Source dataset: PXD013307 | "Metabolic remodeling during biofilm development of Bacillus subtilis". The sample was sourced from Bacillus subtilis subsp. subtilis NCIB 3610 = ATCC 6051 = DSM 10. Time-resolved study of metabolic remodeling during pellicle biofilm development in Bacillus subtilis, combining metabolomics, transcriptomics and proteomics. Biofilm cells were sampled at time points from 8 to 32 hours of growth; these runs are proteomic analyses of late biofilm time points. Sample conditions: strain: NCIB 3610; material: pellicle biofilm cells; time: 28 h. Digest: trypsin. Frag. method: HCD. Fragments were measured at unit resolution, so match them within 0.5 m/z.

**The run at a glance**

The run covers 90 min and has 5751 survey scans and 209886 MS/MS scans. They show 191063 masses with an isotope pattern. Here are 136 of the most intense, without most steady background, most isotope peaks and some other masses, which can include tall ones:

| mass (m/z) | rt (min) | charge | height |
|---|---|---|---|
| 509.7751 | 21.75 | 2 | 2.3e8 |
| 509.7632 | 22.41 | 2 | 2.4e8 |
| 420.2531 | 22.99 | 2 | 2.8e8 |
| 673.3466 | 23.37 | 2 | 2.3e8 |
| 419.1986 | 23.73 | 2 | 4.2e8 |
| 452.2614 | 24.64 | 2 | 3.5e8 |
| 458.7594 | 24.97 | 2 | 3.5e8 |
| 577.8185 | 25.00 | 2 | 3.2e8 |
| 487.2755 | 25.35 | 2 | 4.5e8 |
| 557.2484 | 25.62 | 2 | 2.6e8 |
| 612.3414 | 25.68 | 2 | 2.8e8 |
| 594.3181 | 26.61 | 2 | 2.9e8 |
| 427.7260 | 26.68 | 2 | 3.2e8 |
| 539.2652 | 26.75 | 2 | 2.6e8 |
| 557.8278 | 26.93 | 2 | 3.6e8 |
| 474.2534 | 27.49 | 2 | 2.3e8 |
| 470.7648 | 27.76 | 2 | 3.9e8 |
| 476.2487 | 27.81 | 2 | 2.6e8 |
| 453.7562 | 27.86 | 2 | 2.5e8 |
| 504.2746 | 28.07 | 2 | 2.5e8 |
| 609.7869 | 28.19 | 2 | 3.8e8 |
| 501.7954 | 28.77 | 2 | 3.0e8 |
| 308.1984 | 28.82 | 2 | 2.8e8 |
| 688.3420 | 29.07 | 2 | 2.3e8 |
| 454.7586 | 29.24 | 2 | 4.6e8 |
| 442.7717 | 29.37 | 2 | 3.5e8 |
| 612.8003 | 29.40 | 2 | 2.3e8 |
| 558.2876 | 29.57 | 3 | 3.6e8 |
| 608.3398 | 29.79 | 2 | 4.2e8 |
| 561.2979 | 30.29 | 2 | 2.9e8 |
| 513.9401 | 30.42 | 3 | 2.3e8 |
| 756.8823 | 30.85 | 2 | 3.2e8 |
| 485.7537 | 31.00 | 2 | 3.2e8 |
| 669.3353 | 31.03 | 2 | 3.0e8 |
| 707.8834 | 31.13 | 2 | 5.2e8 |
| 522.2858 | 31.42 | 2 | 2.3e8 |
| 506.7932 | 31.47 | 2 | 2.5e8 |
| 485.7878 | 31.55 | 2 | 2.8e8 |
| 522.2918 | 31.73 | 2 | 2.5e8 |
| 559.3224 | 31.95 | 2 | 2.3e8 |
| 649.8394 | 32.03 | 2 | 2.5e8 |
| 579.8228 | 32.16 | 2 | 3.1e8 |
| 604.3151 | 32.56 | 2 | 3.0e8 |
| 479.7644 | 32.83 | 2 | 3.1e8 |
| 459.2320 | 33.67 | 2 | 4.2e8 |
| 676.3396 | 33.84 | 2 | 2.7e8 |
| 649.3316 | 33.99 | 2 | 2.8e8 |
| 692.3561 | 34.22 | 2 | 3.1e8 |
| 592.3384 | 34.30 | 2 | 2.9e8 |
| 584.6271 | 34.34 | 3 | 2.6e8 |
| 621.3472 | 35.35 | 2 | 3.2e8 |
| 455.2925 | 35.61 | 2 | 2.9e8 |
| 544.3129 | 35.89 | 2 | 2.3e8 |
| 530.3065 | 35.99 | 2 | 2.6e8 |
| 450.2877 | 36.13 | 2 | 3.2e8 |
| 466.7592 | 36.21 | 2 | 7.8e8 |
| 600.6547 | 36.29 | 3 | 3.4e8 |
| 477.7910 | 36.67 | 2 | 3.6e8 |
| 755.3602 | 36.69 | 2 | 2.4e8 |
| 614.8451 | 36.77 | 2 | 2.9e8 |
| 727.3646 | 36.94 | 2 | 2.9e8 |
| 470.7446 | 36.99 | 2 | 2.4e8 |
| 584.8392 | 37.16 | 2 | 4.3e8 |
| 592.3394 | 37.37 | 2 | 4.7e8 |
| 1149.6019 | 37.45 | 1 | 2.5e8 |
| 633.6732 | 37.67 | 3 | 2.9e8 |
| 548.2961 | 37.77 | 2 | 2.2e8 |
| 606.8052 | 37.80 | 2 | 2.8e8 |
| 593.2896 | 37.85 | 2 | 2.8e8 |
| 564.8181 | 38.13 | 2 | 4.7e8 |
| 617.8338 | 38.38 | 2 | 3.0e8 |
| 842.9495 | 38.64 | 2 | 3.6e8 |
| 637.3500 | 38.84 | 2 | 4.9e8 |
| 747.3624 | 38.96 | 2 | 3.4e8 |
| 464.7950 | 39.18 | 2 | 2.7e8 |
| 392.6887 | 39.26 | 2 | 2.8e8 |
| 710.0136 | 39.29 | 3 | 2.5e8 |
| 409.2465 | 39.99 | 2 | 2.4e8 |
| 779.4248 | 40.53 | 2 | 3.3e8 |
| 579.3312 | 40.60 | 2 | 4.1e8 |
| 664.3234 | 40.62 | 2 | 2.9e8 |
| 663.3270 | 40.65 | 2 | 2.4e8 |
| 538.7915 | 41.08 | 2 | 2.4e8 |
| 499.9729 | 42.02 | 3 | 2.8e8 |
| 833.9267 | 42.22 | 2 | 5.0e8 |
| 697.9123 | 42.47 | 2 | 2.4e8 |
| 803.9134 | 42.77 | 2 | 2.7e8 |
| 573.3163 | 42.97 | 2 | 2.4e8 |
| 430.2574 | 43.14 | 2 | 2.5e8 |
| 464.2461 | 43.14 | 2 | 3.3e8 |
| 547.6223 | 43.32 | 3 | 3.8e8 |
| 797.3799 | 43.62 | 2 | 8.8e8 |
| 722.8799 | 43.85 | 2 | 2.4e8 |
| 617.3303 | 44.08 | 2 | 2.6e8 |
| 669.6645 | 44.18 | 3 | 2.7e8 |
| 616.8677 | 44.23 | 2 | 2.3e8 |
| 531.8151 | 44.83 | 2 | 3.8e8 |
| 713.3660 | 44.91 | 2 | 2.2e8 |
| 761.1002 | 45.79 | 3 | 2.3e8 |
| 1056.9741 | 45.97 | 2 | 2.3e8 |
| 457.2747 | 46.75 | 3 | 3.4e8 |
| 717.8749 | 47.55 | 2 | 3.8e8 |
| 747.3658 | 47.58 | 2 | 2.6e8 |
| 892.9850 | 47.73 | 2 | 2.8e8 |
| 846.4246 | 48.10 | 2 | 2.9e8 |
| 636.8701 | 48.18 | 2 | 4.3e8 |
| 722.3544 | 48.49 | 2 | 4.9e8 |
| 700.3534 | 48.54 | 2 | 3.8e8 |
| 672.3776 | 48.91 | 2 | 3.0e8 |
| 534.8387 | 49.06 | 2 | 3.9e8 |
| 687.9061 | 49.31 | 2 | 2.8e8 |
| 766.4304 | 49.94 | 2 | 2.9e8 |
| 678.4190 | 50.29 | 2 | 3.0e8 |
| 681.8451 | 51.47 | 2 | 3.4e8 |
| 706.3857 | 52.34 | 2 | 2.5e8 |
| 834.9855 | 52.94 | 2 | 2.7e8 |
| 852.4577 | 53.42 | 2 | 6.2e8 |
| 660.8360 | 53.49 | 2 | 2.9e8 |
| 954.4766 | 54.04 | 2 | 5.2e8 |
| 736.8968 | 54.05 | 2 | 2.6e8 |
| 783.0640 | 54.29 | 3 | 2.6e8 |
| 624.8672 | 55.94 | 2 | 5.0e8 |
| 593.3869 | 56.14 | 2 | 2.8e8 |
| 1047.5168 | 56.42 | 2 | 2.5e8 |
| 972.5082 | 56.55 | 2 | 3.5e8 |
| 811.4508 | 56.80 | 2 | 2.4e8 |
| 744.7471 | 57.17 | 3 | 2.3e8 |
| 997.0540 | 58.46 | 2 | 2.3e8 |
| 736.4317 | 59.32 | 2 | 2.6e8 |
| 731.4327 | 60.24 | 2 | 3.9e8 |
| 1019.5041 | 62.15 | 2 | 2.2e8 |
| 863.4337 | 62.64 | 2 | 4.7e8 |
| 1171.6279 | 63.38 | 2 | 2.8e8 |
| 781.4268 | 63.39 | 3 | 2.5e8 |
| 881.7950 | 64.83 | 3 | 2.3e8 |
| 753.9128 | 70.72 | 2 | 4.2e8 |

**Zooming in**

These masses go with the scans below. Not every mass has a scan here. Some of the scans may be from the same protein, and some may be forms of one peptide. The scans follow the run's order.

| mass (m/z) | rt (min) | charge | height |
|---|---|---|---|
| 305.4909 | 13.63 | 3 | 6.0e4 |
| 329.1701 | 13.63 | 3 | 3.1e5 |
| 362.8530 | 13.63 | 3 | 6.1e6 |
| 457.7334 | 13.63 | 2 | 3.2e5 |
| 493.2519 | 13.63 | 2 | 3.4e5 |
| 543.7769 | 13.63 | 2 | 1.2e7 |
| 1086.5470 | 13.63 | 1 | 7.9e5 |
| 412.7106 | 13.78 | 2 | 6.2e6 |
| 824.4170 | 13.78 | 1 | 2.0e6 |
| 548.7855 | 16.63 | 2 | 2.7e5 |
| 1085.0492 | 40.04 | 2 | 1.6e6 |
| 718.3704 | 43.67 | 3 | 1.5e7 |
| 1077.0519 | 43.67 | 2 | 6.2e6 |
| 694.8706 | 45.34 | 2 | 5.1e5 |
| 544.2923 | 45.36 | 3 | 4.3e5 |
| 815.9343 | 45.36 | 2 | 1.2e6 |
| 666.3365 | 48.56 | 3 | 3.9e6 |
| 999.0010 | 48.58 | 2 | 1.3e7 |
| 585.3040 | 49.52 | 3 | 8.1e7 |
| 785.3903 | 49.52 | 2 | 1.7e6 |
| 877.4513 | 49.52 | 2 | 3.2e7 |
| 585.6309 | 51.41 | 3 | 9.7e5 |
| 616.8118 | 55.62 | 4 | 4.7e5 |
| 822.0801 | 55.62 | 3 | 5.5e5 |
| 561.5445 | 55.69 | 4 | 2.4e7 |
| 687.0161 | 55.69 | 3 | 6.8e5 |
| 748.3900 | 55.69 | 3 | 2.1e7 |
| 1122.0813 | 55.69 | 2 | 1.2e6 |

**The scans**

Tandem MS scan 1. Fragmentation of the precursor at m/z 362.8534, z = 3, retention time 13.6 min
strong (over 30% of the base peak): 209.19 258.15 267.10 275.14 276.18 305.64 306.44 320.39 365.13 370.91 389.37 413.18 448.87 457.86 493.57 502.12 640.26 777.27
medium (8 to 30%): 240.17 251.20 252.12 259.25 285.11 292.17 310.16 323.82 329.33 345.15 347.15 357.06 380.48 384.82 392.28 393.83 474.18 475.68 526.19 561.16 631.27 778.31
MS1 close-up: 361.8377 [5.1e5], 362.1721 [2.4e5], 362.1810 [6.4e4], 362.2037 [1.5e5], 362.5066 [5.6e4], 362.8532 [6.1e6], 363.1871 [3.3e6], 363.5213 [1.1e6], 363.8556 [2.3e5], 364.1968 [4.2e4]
Annotated peaks:
m/z 276.18: y2
m/z 292.17: b3-H2O
m/z 305.64: y7^3+
m/z 310.16: b3
m/z 357.06: p-H2O^3+
m/z 389.37: y6^2+
m/z 413.18: y3
m/z 457.86: y7^2+
m/z 493.57: y8^2+
m/z 526.19: y4
m/z 561.16: b5
m/z 640.26: y5
m/z 777.27: y6
m/z 778.31: y6 isotope
Top hit: TAHHNIHEK
Assignment confidence: 0.99
From: Glucose-6-phosphate isomerase (pgi, P80860)

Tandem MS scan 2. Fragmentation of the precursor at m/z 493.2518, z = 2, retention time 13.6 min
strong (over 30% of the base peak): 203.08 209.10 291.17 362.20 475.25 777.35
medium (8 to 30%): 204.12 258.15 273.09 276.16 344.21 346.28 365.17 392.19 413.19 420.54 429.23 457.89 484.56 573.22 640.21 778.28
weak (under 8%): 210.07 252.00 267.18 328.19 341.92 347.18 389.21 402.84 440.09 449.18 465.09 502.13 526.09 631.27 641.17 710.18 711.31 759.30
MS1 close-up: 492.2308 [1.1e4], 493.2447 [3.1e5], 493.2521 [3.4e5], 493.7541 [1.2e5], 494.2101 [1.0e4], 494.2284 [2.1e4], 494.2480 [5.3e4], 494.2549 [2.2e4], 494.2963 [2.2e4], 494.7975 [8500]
Against scan 1, this peptide measures about 101.05 Da lighter. The two peak together, so the shorter may have broken off the longer in the ion source. The peaks in common include that scan's y2, y3, y5, y6, y6^2+ and y7^2+. Moved by the same mass: scan 1's b3 to 209.10 (b2 here).
Annotated peaks:
m/z 209.10: b2
m/z 258.15: y2-H2O
m/z 276.16: y2
m/z 328.19: b3-H2O
m/z 346.28: b3
m/z 389.21: y6^2+
m/z 413.19: y3
m/z 457.89: y7^2+
m/z 484.56: p-H2O^2+
m/z 573.22: b5
m/z 640.21: y5
m/z 641.17: y5 isotope
m/z 710.18: b6
m/z 759.30: y6-H2O
m/z 777.35: y6
m/z 778.28: y6 isotope
Top hit: AHHNIHEK
Assignment confidence: 0.99
From: Glucose-6-phosphate isomerase (pgi, P80860)

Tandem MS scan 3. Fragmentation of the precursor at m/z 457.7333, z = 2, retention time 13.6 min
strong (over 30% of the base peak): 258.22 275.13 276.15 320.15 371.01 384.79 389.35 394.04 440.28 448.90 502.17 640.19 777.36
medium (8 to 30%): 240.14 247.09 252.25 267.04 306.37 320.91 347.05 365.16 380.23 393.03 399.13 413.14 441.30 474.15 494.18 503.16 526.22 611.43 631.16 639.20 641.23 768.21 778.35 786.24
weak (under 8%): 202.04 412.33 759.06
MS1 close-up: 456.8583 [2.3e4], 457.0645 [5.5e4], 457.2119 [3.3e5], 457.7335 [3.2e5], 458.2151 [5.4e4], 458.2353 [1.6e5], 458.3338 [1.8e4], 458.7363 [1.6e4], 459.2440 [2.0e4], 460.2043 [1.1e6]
Relative to scan 2, the neutral mass is about 71.04 Da lighter. The two peak together, so the shorter may have broken off the longer in the ion source. Recurring here: that scan's y3, y5 and y6. Moved by the same mass: that scan's b3 to 275.13 (b2 here), b5 to 502.17 (b4 here), b6 to 639.20 (b5 here).
Annotated peaks:
m/z 247.09: a2
m/z 275.13: b2
m/z 371.01: b3-H2O
m/z 384.79: b6^2+
m/z 389.35: y6^2+ or b3
m/z 413.14: y3
m/z 448.90: p-H2O^2+
m/z 502.17: b4
m/z 503.16: b4 isotope
m/z 526.22: y4
m/z 639.20: b5
m/z 640.19: y5
m/z 641.23: y5 isotope
m/z 768.21: b6
m/z 777.36: y6
m/z 778.35: y6 isotope
Top hit: HHNIHEK
Assignment confidence: 0.99
From: Glucose-6-phosphate isomerase (pgi, P80860)

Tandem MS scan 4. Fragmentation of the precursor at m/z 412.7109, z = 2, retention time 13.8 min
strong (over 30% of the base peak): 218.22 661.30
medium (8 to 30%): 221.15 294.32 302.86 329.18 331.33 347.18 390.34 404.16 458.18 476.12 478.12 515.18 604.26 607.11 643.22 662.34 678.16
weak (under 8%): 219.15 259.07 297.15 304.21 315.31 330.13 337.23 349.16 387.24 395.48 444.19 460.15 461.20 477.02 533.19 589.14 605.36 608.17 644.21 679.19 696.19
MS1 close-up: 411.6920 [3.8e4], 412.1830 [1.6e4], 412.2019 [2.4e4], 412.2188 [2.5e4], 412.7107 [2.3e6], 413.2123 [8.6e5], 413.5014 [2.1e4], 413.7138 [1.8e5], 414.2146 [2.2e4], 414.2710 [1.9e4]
Annotated peaks:
m/z 218.22: y2
m/z 221.15: b2
m/z 302.86: y5^2+
m/z 329.18: y3-H2O
m/z 347.18: y3
m/z 349.16: b3
m/z 458.18: y4-H2O
m/z 460.15: b4-H2O
m/z 476.12: y4
m/z 477.02: y4 isotope
m/z 478.12: b4
m/z 589.14: b5-H2O
m/z 604.26: y5
m/z 605.36: y5 isotope
m/z 607.11: b5
m/z 608.17: b5 isotope
m/z 643.22: y6-H2O
m/z 661.30: y6
m/z 662.34: y6 isotope
m/z 678.16: b6
m/z 679.19: b6 isotope
Top hit: YGKEEAK
Assignment confidence: 0.99
From: Glucose-6-phosphate isomerase (pgi, P80860)

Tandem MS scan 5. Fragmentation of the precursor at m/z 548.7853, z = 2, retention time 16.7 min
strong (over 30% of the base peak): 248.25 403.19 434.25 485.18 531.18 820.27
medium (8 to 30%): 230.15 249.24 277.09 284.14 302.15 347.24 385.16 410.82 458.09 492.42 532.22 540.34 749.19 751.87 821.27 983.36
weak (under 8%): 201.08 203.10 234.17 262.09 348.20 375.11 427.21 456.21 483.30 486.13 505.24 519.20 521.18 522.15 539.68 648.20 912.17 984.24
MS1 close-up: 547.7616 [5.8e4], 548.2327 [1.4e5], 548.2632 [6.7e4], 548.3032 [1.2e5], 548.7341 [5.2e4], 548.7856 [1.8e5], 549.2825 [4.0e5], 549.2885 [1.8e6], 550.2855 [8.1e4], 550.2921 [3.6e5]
Annotated peaks:
m/z 277.09: b2
m/z 375.11: y6^2+
m/z 410.82: y7^2+
m/z 483.30: y8-H2O^2+
m/z 492.42: y8^2+
m/z 522.15: a5
m/z 539.68: p-H2O^2+
m/z 648.20: y5
m/z 749.19: y6
m/z 820.27: y7
m/z 821.27: y7 isotope
m/z 983.36: y8
m/z 984.24: y8 isotope
Top hit: IYATTDKER
Assignment confidence: 0.60
Could also be: none of these (prob. 0.40)
From: Glucose-6-phosphate isomerase (pgi, P80860), if the peptide is right

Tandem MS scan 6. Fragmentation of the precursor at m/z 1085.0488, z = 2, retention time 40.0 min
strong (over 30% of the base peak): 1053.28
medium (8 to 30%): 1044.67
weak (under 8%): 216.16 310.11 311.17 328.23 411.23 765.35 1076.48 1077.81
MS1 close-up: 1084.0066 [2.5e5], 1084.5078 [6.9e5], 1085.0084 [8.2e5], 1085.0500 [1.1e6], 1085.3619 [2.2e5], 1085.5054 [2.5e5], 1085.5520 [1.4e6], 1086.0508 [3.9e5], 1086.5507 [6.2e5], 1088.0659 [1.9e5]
Annotated peaks:
m/z 310.11: b3-H2O
m/z 328.23: b3
m/z 765.35: b7
Top hit: RGNPQVIFIGNNISSSYM[Oxidation]R
Assignment confidence: 0.60
Could also be: none of these (prob. 0.40)
From: Glucose-6-phosphate isomerase (pgi, P80860), if the peptide is right

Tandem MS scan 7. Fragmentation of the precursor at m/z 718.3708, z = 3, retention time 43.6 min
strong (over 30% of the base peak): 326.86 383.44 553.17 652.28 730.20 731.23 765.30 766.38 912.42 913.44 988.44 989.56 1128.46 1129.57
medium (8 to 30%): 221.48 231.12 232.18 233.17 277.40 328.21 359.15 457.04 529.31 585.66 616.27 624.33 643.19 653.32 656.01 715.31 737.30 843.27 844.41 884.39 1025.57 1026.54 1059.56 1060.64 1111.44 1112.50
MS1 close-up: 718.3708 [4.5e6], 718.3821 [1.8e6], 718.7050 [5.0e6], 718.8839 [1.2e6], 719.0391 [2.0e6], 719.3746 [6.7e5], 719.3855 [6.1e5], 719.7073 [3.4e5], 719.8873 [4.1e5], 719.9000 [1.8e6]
Annotated peaks:
m/z 277.40: b5^2+
m/z 326.86: b6^2+
m/z 328.21: b3
m/z 383.44: b7^2+
m/z 553.17: b5
m/z 643.19: y5
m/z 652.28: b6
m/z 653.32: b6 isotope
m/z 656.01: b12^2+
m/z 730.20: y6
m/z 731.23: y6 isotope
m/z 737.30: a7
m/z 765.30: b7
m/z 766.38: b7 isotope
m/z 843.27: y7
m/z 884.39: a8
m/z 912.42: b8
m/z 1025.57: b9
m/z 1128.46: y10
m/z 1129.57: y10 isotope
Top hit: RGNPQVIFIGNNISSSYMR
Assignment confidence: 0.99
From: Glucose-6-phosphate isomerase (pgi, P80860)

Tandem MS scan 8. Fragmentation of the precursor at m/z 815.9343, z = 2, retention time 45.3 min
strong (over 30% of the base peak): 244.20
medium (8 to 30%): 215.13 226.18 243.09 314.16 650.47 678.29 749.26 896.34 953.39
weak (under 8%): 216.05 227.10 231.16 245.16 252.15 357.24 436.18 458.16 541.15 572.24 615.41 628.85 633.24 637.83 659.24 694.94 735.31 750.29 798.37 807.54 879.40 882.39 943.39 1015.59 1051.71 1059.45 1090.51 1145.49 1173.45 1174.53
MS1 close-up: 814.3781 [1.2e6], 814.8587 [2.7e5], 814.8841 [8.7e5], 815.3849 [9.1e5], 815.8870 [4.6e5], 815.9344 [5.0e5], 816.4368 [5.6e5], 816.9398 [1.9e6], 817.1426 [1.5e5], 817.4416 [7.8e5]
Annotated peaks:
m/z 215.13: a2
m/z 226.18: y2-H2O
m/z 243.09: b2
m/z 244.20: y2
m/z 314.16: b3
m/z 357.24: y3
m/z 458.16: y4
m/z 541.15: b5
m/z 572.24: y5
m/z 650.47: y11-H2O^2+ or a6
m/z 659.24: y11^2+
m/z 678.29: b6
m/z 735.31: y6
m/z 749.26: b7
m/z 750.29: b7 isotope
m/z 879.40: b8-NH3
m/z 882.39: y7
m/z 896.34: b8
m/z 953.39: y8
m/z 1059.45: b9
m/z 1090.51: y9
m/z 1145.49: a10
m/z 1173.45: b10
m/z 1174.53: b10 isotope
Top hit: IEALNHAFYNTLPK
Assignment confidence: 0.99
From: Glucose-6-phosphate isomerase (pgi, P80860)

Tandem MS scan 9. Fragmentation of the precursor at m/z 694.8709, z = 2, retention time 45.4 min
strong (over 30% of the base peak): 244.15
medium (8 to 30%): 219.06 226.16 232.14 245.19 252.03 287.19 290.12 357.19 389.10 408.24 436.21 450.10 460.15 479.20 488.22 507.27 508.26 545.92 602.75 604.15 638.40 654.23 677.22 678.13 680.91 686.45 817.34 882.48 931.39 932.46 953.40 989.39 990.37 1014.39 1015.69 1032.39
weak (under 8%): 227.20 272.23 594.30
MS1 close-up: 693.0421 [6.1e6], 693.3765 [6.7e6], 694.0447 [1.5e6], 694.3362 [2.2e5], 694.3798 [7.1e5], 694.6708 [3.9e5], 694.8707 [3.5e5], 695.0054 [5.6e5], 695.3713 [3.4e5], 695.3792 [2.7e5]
Relative to scan 8, this peptide measures about 242.13 Da lighter. The two peak together, so the shorter may have broken off the longer in the ion source. Recurring here: that scan's y2, y3, y7 and y8. Shifted by that mass: that scan's b6 to 436.21 (b4 here), b7 to 507.27 (b5 here), b8 to 654.23 (b6 here), b9 to 817.34 (b7 here), b10 to 931.39 (b8 here).
Annotated peaks:
m/z 226.16: y2-H2O
m/z 244.15: y2
m/z 357.19: y3
m/z 408.24: a4
m/z 436.21: b4
m/z 479.20: a5
m/z 507.27: b5
m/z 508.26: b5 isotope
m/z 545.92: y9^2+
m/z 602.75: y10^2+
m/z 654.23: b6
m/z 817.34: b7
m/z 882.48: y7
m/z 931.39: b8
m/z 932.46: b8 isotope
m/z 953.40: y8
m/z 1014.39: b9-H2O
m/z 1032.39: b9
Top hit: ALNHAFYNTLPK
Assignment confidence: 0.99
From: Glucose-6-phosphate isomerase (pgi, P80860)

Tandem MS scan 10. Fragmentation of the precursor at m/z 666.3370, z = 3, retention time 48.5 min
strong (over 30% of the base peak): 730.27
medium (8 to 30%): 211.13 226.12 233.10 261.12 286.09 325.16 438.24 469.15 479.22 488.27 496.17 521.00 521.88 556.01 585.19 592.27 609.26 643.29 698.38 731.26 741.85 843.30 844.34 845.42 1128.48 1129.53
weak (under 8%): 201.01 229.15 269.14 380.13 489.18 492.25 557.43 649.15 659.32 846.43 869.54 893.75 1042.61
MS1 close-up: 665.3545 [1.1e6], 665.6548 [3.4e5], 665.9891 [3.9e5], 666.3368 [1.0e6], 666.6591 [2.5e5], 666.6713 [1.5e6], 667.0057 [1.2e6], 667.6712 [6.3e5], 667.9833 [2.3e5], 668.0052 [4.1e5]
Compared with scan 7, this peptide measures about 156.10 Da lighter. Shared peaks include scan 7's y5, y6, y7 and y10. Moved by the same mass: scan 7's b6 to 496.17 (b5 here), b7 to 609.26 (b6 here), b9 to 869.54 (b8 here).
Annotated peaks:
m/z 269.14: b3
m/z 380.13: b4-NH3
m/z 469.15: y3
m/z 479.22: y8^2+ or b5-NH3
m/z 496.17: b5
m/z 521.00: b10^2+
m/z 592.27: b6-NH3
m/z 609.26: b6
m/z 643.29: y5
m/z 730.27: y6
m/z 731.26: y6 isotope
m/z 843.30: y7
m/z 869.54: b8
m/z 1128.48: y10
m/z 1129.53: y10 isotope
Top hit: GNPQVIFIGNNISSSYMR
Assignment confidence: 0.99
From: Glucose-6-phosphate isomerase (pgi, P80860)

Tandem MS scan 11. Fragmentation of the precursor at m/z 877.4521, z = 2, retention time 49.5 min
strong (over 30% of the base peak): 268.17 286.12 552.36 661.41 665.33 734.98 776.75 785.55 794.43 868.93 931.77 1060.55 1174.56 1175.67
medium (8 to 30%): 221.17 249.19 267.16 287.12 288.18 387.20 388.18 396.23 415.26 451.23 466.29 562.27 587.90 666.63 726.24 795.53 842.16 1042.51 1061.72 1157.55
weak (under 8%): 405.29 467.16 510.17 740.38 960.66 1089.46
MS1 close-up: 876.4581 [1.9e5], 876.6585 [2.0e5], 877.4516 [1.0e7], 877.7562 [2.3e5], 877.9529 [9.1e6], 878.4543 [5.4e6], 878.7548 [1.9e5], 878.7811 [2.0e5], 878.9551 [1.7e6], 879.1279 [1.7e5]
Annotated peaks:
m/z 268.17: b3-H2O
m/z 286.12: b3
m/z 288.18: y2
m/z 405.29: a4
m/z 415.26: b4-H2O
m/z 451.23: y3
m/z 466.29: y7^2+
m/z 552.36: y4
m/z 562.27: b5-H2O
m/z 587.90: y9^2+
m/z 661.41: y10^2+
m/z 665.33: y5
m/z 734.98: y11^2+
m/z 785.55: y12^2+
m/z 794.43: y6
m/z 795.53: y6 isotope
m/z 842.16: y13^2+
m/z 1042.51: y8-H2O
m/z 1060.55: y8
m/z 1061.72: y8 isotope
m/z 1089.46: b9
m/z 1157.55: y9-NH3
m/z 1174.56: y9
m/z 1175.67: y9 isotope
Top hit: ALTFFNEHELTYLR
Assignment confidence: 0.99
From: Glucose-6-phosphate isomerase (pgi, P80860)

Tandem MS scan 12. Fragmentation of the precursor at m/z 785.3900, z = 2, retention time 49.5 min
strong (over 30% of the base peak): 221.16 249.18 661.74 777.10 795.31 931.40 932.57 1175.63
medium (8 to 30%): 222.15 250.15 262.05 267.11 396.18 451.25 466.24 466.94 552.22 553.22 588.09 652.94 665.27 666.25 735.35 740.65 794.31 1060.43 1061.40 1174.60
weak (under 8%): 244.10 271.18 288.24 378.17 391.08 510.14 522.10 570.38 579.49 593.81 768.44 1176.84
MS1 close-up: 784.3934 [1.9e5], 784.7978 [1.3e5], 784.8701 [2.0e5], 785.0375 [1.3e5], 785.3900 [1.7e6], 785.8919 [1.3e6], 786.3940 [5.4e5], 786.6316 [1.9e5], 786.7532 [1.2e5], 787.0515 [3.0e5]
Against scan 11, this peptide measures about 184.12 Da lighter. The two peak together, so the shorter may have broken off the longer in the ion source. Shared peaks include scan 11's y4, y5, y6, y7^2+, y8, y9, y10^2+ and y11^2+.
Annotated peaks:
m/z 221.16: a2
m/z 249.18: b2
m/z 271.18: y2-NH3
m/z 288.24: y2
m/z 378.17: b3-H2O
m/z 396.18: b3
m/z 451.25: y3
m/z 466.24: y7^2+
m/z 510.14: b4
m/z 552.22: y4
m/z 661.74: y10^2+
m/z 665.27: y5
m/z 735.35: y11^2+
m/z 794.31: y6
m/z 931.40: y7
m/z 1060.43: y8
m/z 1174.60: y9
Top hit: TFFNEHELTYLR
Assignment confidence: 0.99
From: Glucose-6-phosphate isomerase (pgi, P80860)

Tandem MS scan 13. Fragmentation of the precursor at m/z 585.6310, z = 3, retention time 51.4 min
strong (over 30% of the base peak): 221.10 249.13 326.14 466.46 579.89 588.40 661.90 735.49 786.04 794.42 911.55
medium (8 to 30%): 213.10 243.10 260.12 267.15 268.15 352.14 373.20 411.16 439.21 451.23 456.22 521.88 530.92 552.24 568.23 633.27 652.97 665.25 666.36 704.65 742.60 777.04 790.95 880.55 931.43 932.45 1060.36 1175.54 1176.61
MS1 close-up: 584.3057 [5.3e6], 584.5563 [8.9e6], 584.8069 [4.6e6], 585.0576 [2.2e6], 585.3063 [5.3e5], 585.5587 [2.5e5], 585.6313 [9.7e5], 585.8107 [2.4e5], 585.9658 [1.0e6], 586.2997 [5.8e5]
Relative to scan 11, this peptide measures about 0.98 Da heavier. Shared peaks include that scan's y3, y4, y5, y6, y7^2+, y8, y10^2+ and y12^2+.
Annotated peaks:
m/z 451.23: y3
m/z 466.46: y7^2+
m/z 521.88: y8-H2O^2+
m/z 530.92: y8^2+
m/z 552.24: y4
m/z 579.89: p-H2O^3+
m/z 588.40: y9^2+
m/z 652.97: b11^2+ or y10-H2O^2+
m/z 661.90: y10^2+
m/z 665.25: y5
m/z 666.36: y5 isotope
m/z 735.49: y11^2+
m/z 777.04: y12-H2O^2+
m/z 786.04: y12^2+
m/z 790.95: b13^2+
m/z 794.42: y6
m/z 931.43: y7
m/z 932.45: y7 isotope
m/z 1060.36: y8
m/z 1175.54: y9
m/z 1176.61: y9 isotope
Top hit: ALTFFN[Deamidated]EHELTYLR
Assignment confidence: 0.98
From: Glucose-6-phosphate isomerase (pgi, P80860)

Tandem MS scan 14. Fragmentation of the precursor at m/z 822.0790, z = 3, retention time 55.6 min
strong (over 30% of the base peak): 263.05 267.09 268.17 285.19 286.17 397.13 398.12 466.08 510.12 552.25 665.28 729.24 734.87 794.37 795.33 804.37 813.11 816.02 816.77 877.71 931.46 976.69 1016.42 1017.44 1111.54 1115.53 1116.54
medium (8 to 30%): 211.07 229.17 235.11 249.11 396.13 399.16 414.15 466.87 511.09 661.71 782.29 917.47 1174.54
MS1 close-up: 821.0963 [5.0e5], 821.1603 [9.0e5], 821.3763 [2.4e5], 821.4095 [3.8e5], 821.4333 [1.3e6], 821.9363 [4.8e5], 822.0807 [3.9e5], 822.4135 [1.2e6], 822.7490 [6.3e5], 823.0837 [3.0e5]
Compared with scan 11, this peptide measures about 710.33 Da heavier. The peaks in common include that scan's y4, y5, y6, y9, y10^2+ and y11^2+.
Annotated peaks:
m/z 235.11: a2
m/z 263.05: b2
m/z 552.25: y4
m/z 661.71: y10^2+
m/z 665.28: y5
m/z 734.87: y11^2+
m/z 782.29: b6
m/z 794.37: y6
m/z 795.33: y6 isotope
m/z 816.02: p-H2O^3+
m/z 877.71: y14^2+
m/z 931.46: y7
m/z 976.69: y15^2+
m/z 1174.54: y9
Top hit: FDYSK[Butyryl]ALTFFNEHELTYLR
Assignment confidence: 0.90
From: Glucose-6-phosphate isomerase (pgi, P80860)

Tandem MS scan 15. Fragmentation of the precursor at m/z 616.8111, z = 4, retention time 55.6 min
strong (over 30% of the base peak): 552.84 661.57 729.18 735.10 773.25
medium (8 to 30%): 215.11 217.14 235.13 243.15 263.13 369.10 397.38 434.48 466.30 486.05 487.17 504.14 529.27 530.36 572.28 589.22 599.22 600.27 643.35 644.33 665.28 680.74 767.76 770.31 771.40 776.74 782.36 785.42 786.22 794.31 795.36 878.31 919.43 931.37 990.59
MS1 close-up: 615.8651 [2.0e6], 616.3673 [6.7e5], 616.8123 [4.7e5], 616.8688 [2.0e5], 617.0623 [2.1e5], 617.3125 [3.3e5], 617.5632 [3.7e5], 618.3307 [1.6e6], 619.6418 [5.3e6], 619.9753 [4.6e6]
The same neutral mass as scan 14, at another charge and at about the same time. Recurring here: that scan's b2, b6, y5, y6, y7, y10^2+ and y11^2+.
Annotated peaks:
m/z 235.13: a2
m/z 263.13: b2
m/z 466.30: y7^2+
m/z 572.28: b9^2+
m/z 661.57: y10^2+
m/z 665.28: y5
m/z 735.10: y11^2+
m/z 767.76: b12^2+
m/z 773.25: y18^3+
m/z 782.36: b6
m/z 785.42: y12^2+
m/z 794.31: y6
m/z 795.36: y6 isotope
m/z 878.31: b7-NH3
m/z 931.37: y7
Top hit: FDYSK[Butyryl]ALTFFNEHELTYLR
Assignment confidence: 0.85
Could also be: none of these (prob. 0.15)
From: Glucose-6-phosphate isomerase (pgi, P80860)

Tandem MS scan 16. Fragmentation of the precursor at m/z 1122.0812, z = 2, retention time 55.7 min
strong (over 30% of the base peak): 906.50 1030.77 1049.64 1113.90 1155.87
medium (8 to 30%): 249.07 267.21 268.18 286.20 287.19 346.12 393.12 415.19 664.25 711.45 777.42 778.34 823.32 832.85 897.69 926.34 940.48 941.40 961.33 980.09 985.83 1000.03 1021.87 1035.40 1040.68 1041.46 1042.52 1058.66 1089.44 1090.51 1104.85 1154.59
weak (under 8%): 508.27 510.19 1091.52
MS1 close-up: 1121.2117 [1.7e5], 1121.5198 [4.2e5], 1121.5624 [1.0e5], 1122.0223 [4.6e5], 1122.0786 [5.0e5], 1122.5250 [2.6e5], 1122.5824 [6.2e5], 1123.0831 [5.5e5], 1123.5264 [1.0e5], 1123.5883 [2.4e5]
Relative to scan 11, this peptide measures about 489.26 Da heavier. The peaks in common include scan 11's b3 and b9. Shifted by that mass, divided by the ion's charge: scan 11's y2 to 777.42 (y6 here), y3 to 940.48 (y7 here), y4 to 1041.46 (y8 here), y5 to 1154.59 (y9 here), y9^2+ to 832.85 (y13^2+ here).
Annotated peaks:
m/z 268.18: b3-H2O
m/z 286.20: b3
m/z 393.12: y3
m/z 415.19: b4-H2O
m/z 508.27: y4
m/z 664.25: y5
m/z 777.42: y6
m/z 823.32: b7
m/z 832.85: y13^2+
m/z 940.48: y7
m/z 941.40: y7 isotope
m/z 1041.46: y8
m/z 1089.44: b9
m/z 1113.90: p-NH3^2+
m/z 1154.59: y9
Top hit: ALTFFNEHELTYLRDFVK
Assignment confidence: 0.99
From: Glucose-6-phosphate isomerase (pgi, P80860)

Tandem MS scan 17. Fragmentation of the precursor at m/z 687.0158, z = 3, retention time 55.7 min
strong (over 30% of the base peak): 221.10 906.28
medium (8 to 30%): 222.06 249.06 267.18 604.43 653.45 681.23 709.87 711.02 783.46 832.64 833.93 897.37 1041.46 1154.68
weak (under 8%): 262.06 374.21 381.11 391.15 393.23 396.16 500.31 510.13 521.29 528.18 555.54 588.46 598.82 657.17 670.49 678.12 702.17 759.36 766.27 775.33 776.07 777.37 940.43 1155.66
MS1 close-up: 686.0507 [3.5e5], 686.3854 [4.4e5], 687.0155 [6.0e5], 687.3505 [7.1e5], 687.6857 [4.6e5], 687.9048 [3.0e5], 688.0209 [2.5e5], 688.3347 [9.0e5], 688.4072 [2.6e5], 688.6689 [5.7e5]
Compared with scan 16, the neutral mass is about 184.12 Da lighter. The two peak together, so the shorter may have broken off the longer in the ion source. Recurring here: scan 16's y3, y6, y7, y8, y9 and y13^2+.
Annotated peaks:
m/z 221.10: a2
m/z 249.06: b2
m/z 393.23: y3
m/z 396.16: b3
m/z 510.13: b4
m/z 521.29: y8^2+
m/z 604.43: y14^3+
m/z 653.45: y15^3+
m/z 681.23: p-H2O^3+
m/z 711.02: y11^2+
m/z 775.33: y12^2+
m/z 777.37: y6
m/z 832.64: y13^2+
m/z 833.93: b13^2+
m/z 897.37: y14-NH3^2+ or y14-H2O^2+
m/z 906.28: y14^2+
m/z 940.43: y7
m/z 1041.46: y8
m/z 1154.68: y9
m/z 1155.66: y9 isotope
Top hit: TFFNEHELTYLRDFVK
Assignment confidence: 0.99
From: Glucose-6-phosphate isomerase (pgi, P80860)

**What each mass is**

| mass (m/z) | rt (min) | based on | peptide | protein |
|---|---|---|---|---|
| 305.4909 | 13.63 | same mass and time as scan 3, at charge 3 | HHNIHEK | pgi |
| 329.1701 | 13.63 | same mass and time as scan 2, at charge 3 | AHHNIHEK | pgi |
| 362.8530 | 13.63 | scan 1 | TAHHNIHEK | pgi |
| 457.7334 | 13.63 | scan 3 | HHNIHEK | pgi |
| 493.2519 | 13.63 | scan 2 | AHHNIHEK | pgi |
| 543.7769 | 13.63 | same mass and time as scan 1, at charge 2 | TAHHNIHEK | pgi |
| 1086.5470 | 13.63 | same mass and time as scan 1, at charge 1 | TAHHNIHEK | pgi |
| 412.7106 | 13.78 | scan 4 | YGKEEAK | pgi |
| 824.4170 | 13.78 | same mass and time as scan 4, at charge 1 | YGKEEAK | pgi |
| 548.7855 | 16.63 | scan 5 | IYATTDKER (uncertain) | pgi, if the peptide is right |
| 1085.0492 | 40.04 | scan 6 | RGNPQVIFIGNNISSSYM[Oxidation]R (uncertain) | pgi, if the peptide is right |
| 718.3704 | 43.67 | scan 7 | RGNPQVIFIGNNISSSYMR | pgi |
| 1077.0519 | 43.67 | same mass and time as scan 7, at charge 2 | RGNPQVIFIGNNISSSYMR | pgi |
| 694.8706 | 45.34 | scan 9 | ALNHAFYNTLPK | pgi |
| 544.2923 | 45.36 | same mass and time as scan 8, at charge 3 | IEALNHAFYNTLPK | pgi |
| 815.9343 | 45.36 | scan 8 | IEALNHAFYNTLPK | pgi |
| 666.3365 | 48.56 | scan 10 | GNPQVIFIGNNISSSYMR | pgi |
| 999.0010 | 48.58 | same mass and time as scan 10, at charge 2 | GNPQVIFIGNNISSSYMR | pgi |
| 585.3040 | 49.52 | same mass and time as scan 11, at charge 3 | ALTFFNEHELTYLR | pgi |
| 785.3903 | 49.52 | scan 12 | TFFNEHELTYLR | pgi |
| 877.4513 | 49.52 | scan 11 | ALTFFNEHELTYLR | pgi |
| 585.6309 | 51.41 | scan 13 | ALTFFN[Deamidated]EHELTYLR | pgi |
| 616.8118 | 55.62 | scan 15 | FDYSK[Butyryl]ALTFFNEHELTYLR | pgi |
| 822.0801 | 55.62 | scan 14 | FDYSK[Butyryl]ALTFFNEHELTYLR | pgi |
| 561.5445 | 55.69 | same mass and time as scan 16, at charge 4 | ALTFFNEHELTYLRDFVK | pgi |
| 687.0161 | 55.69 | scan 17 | TFFNEHELTYLRDFVK | pgi |
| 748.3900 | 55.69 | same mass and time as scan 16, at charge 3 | ALTFFNEHELTYLRDFVK | pgi |
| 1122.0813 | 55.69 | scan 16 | ALTFFNEHELTYLRDFVK | pgi |

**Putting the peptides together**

- Scans 1, 2, 3, 4, 7, 8, 9, 10, 11, 12, 13, 14, 15, 16 and 17: 13 peptides of Glucose-6-phosphate isomerase (pgi, P80860). These scans cover residues 6-37, 92-105, 108-126 and 166-172 of its 450 residues. Scans 5 and 6 may belong here too.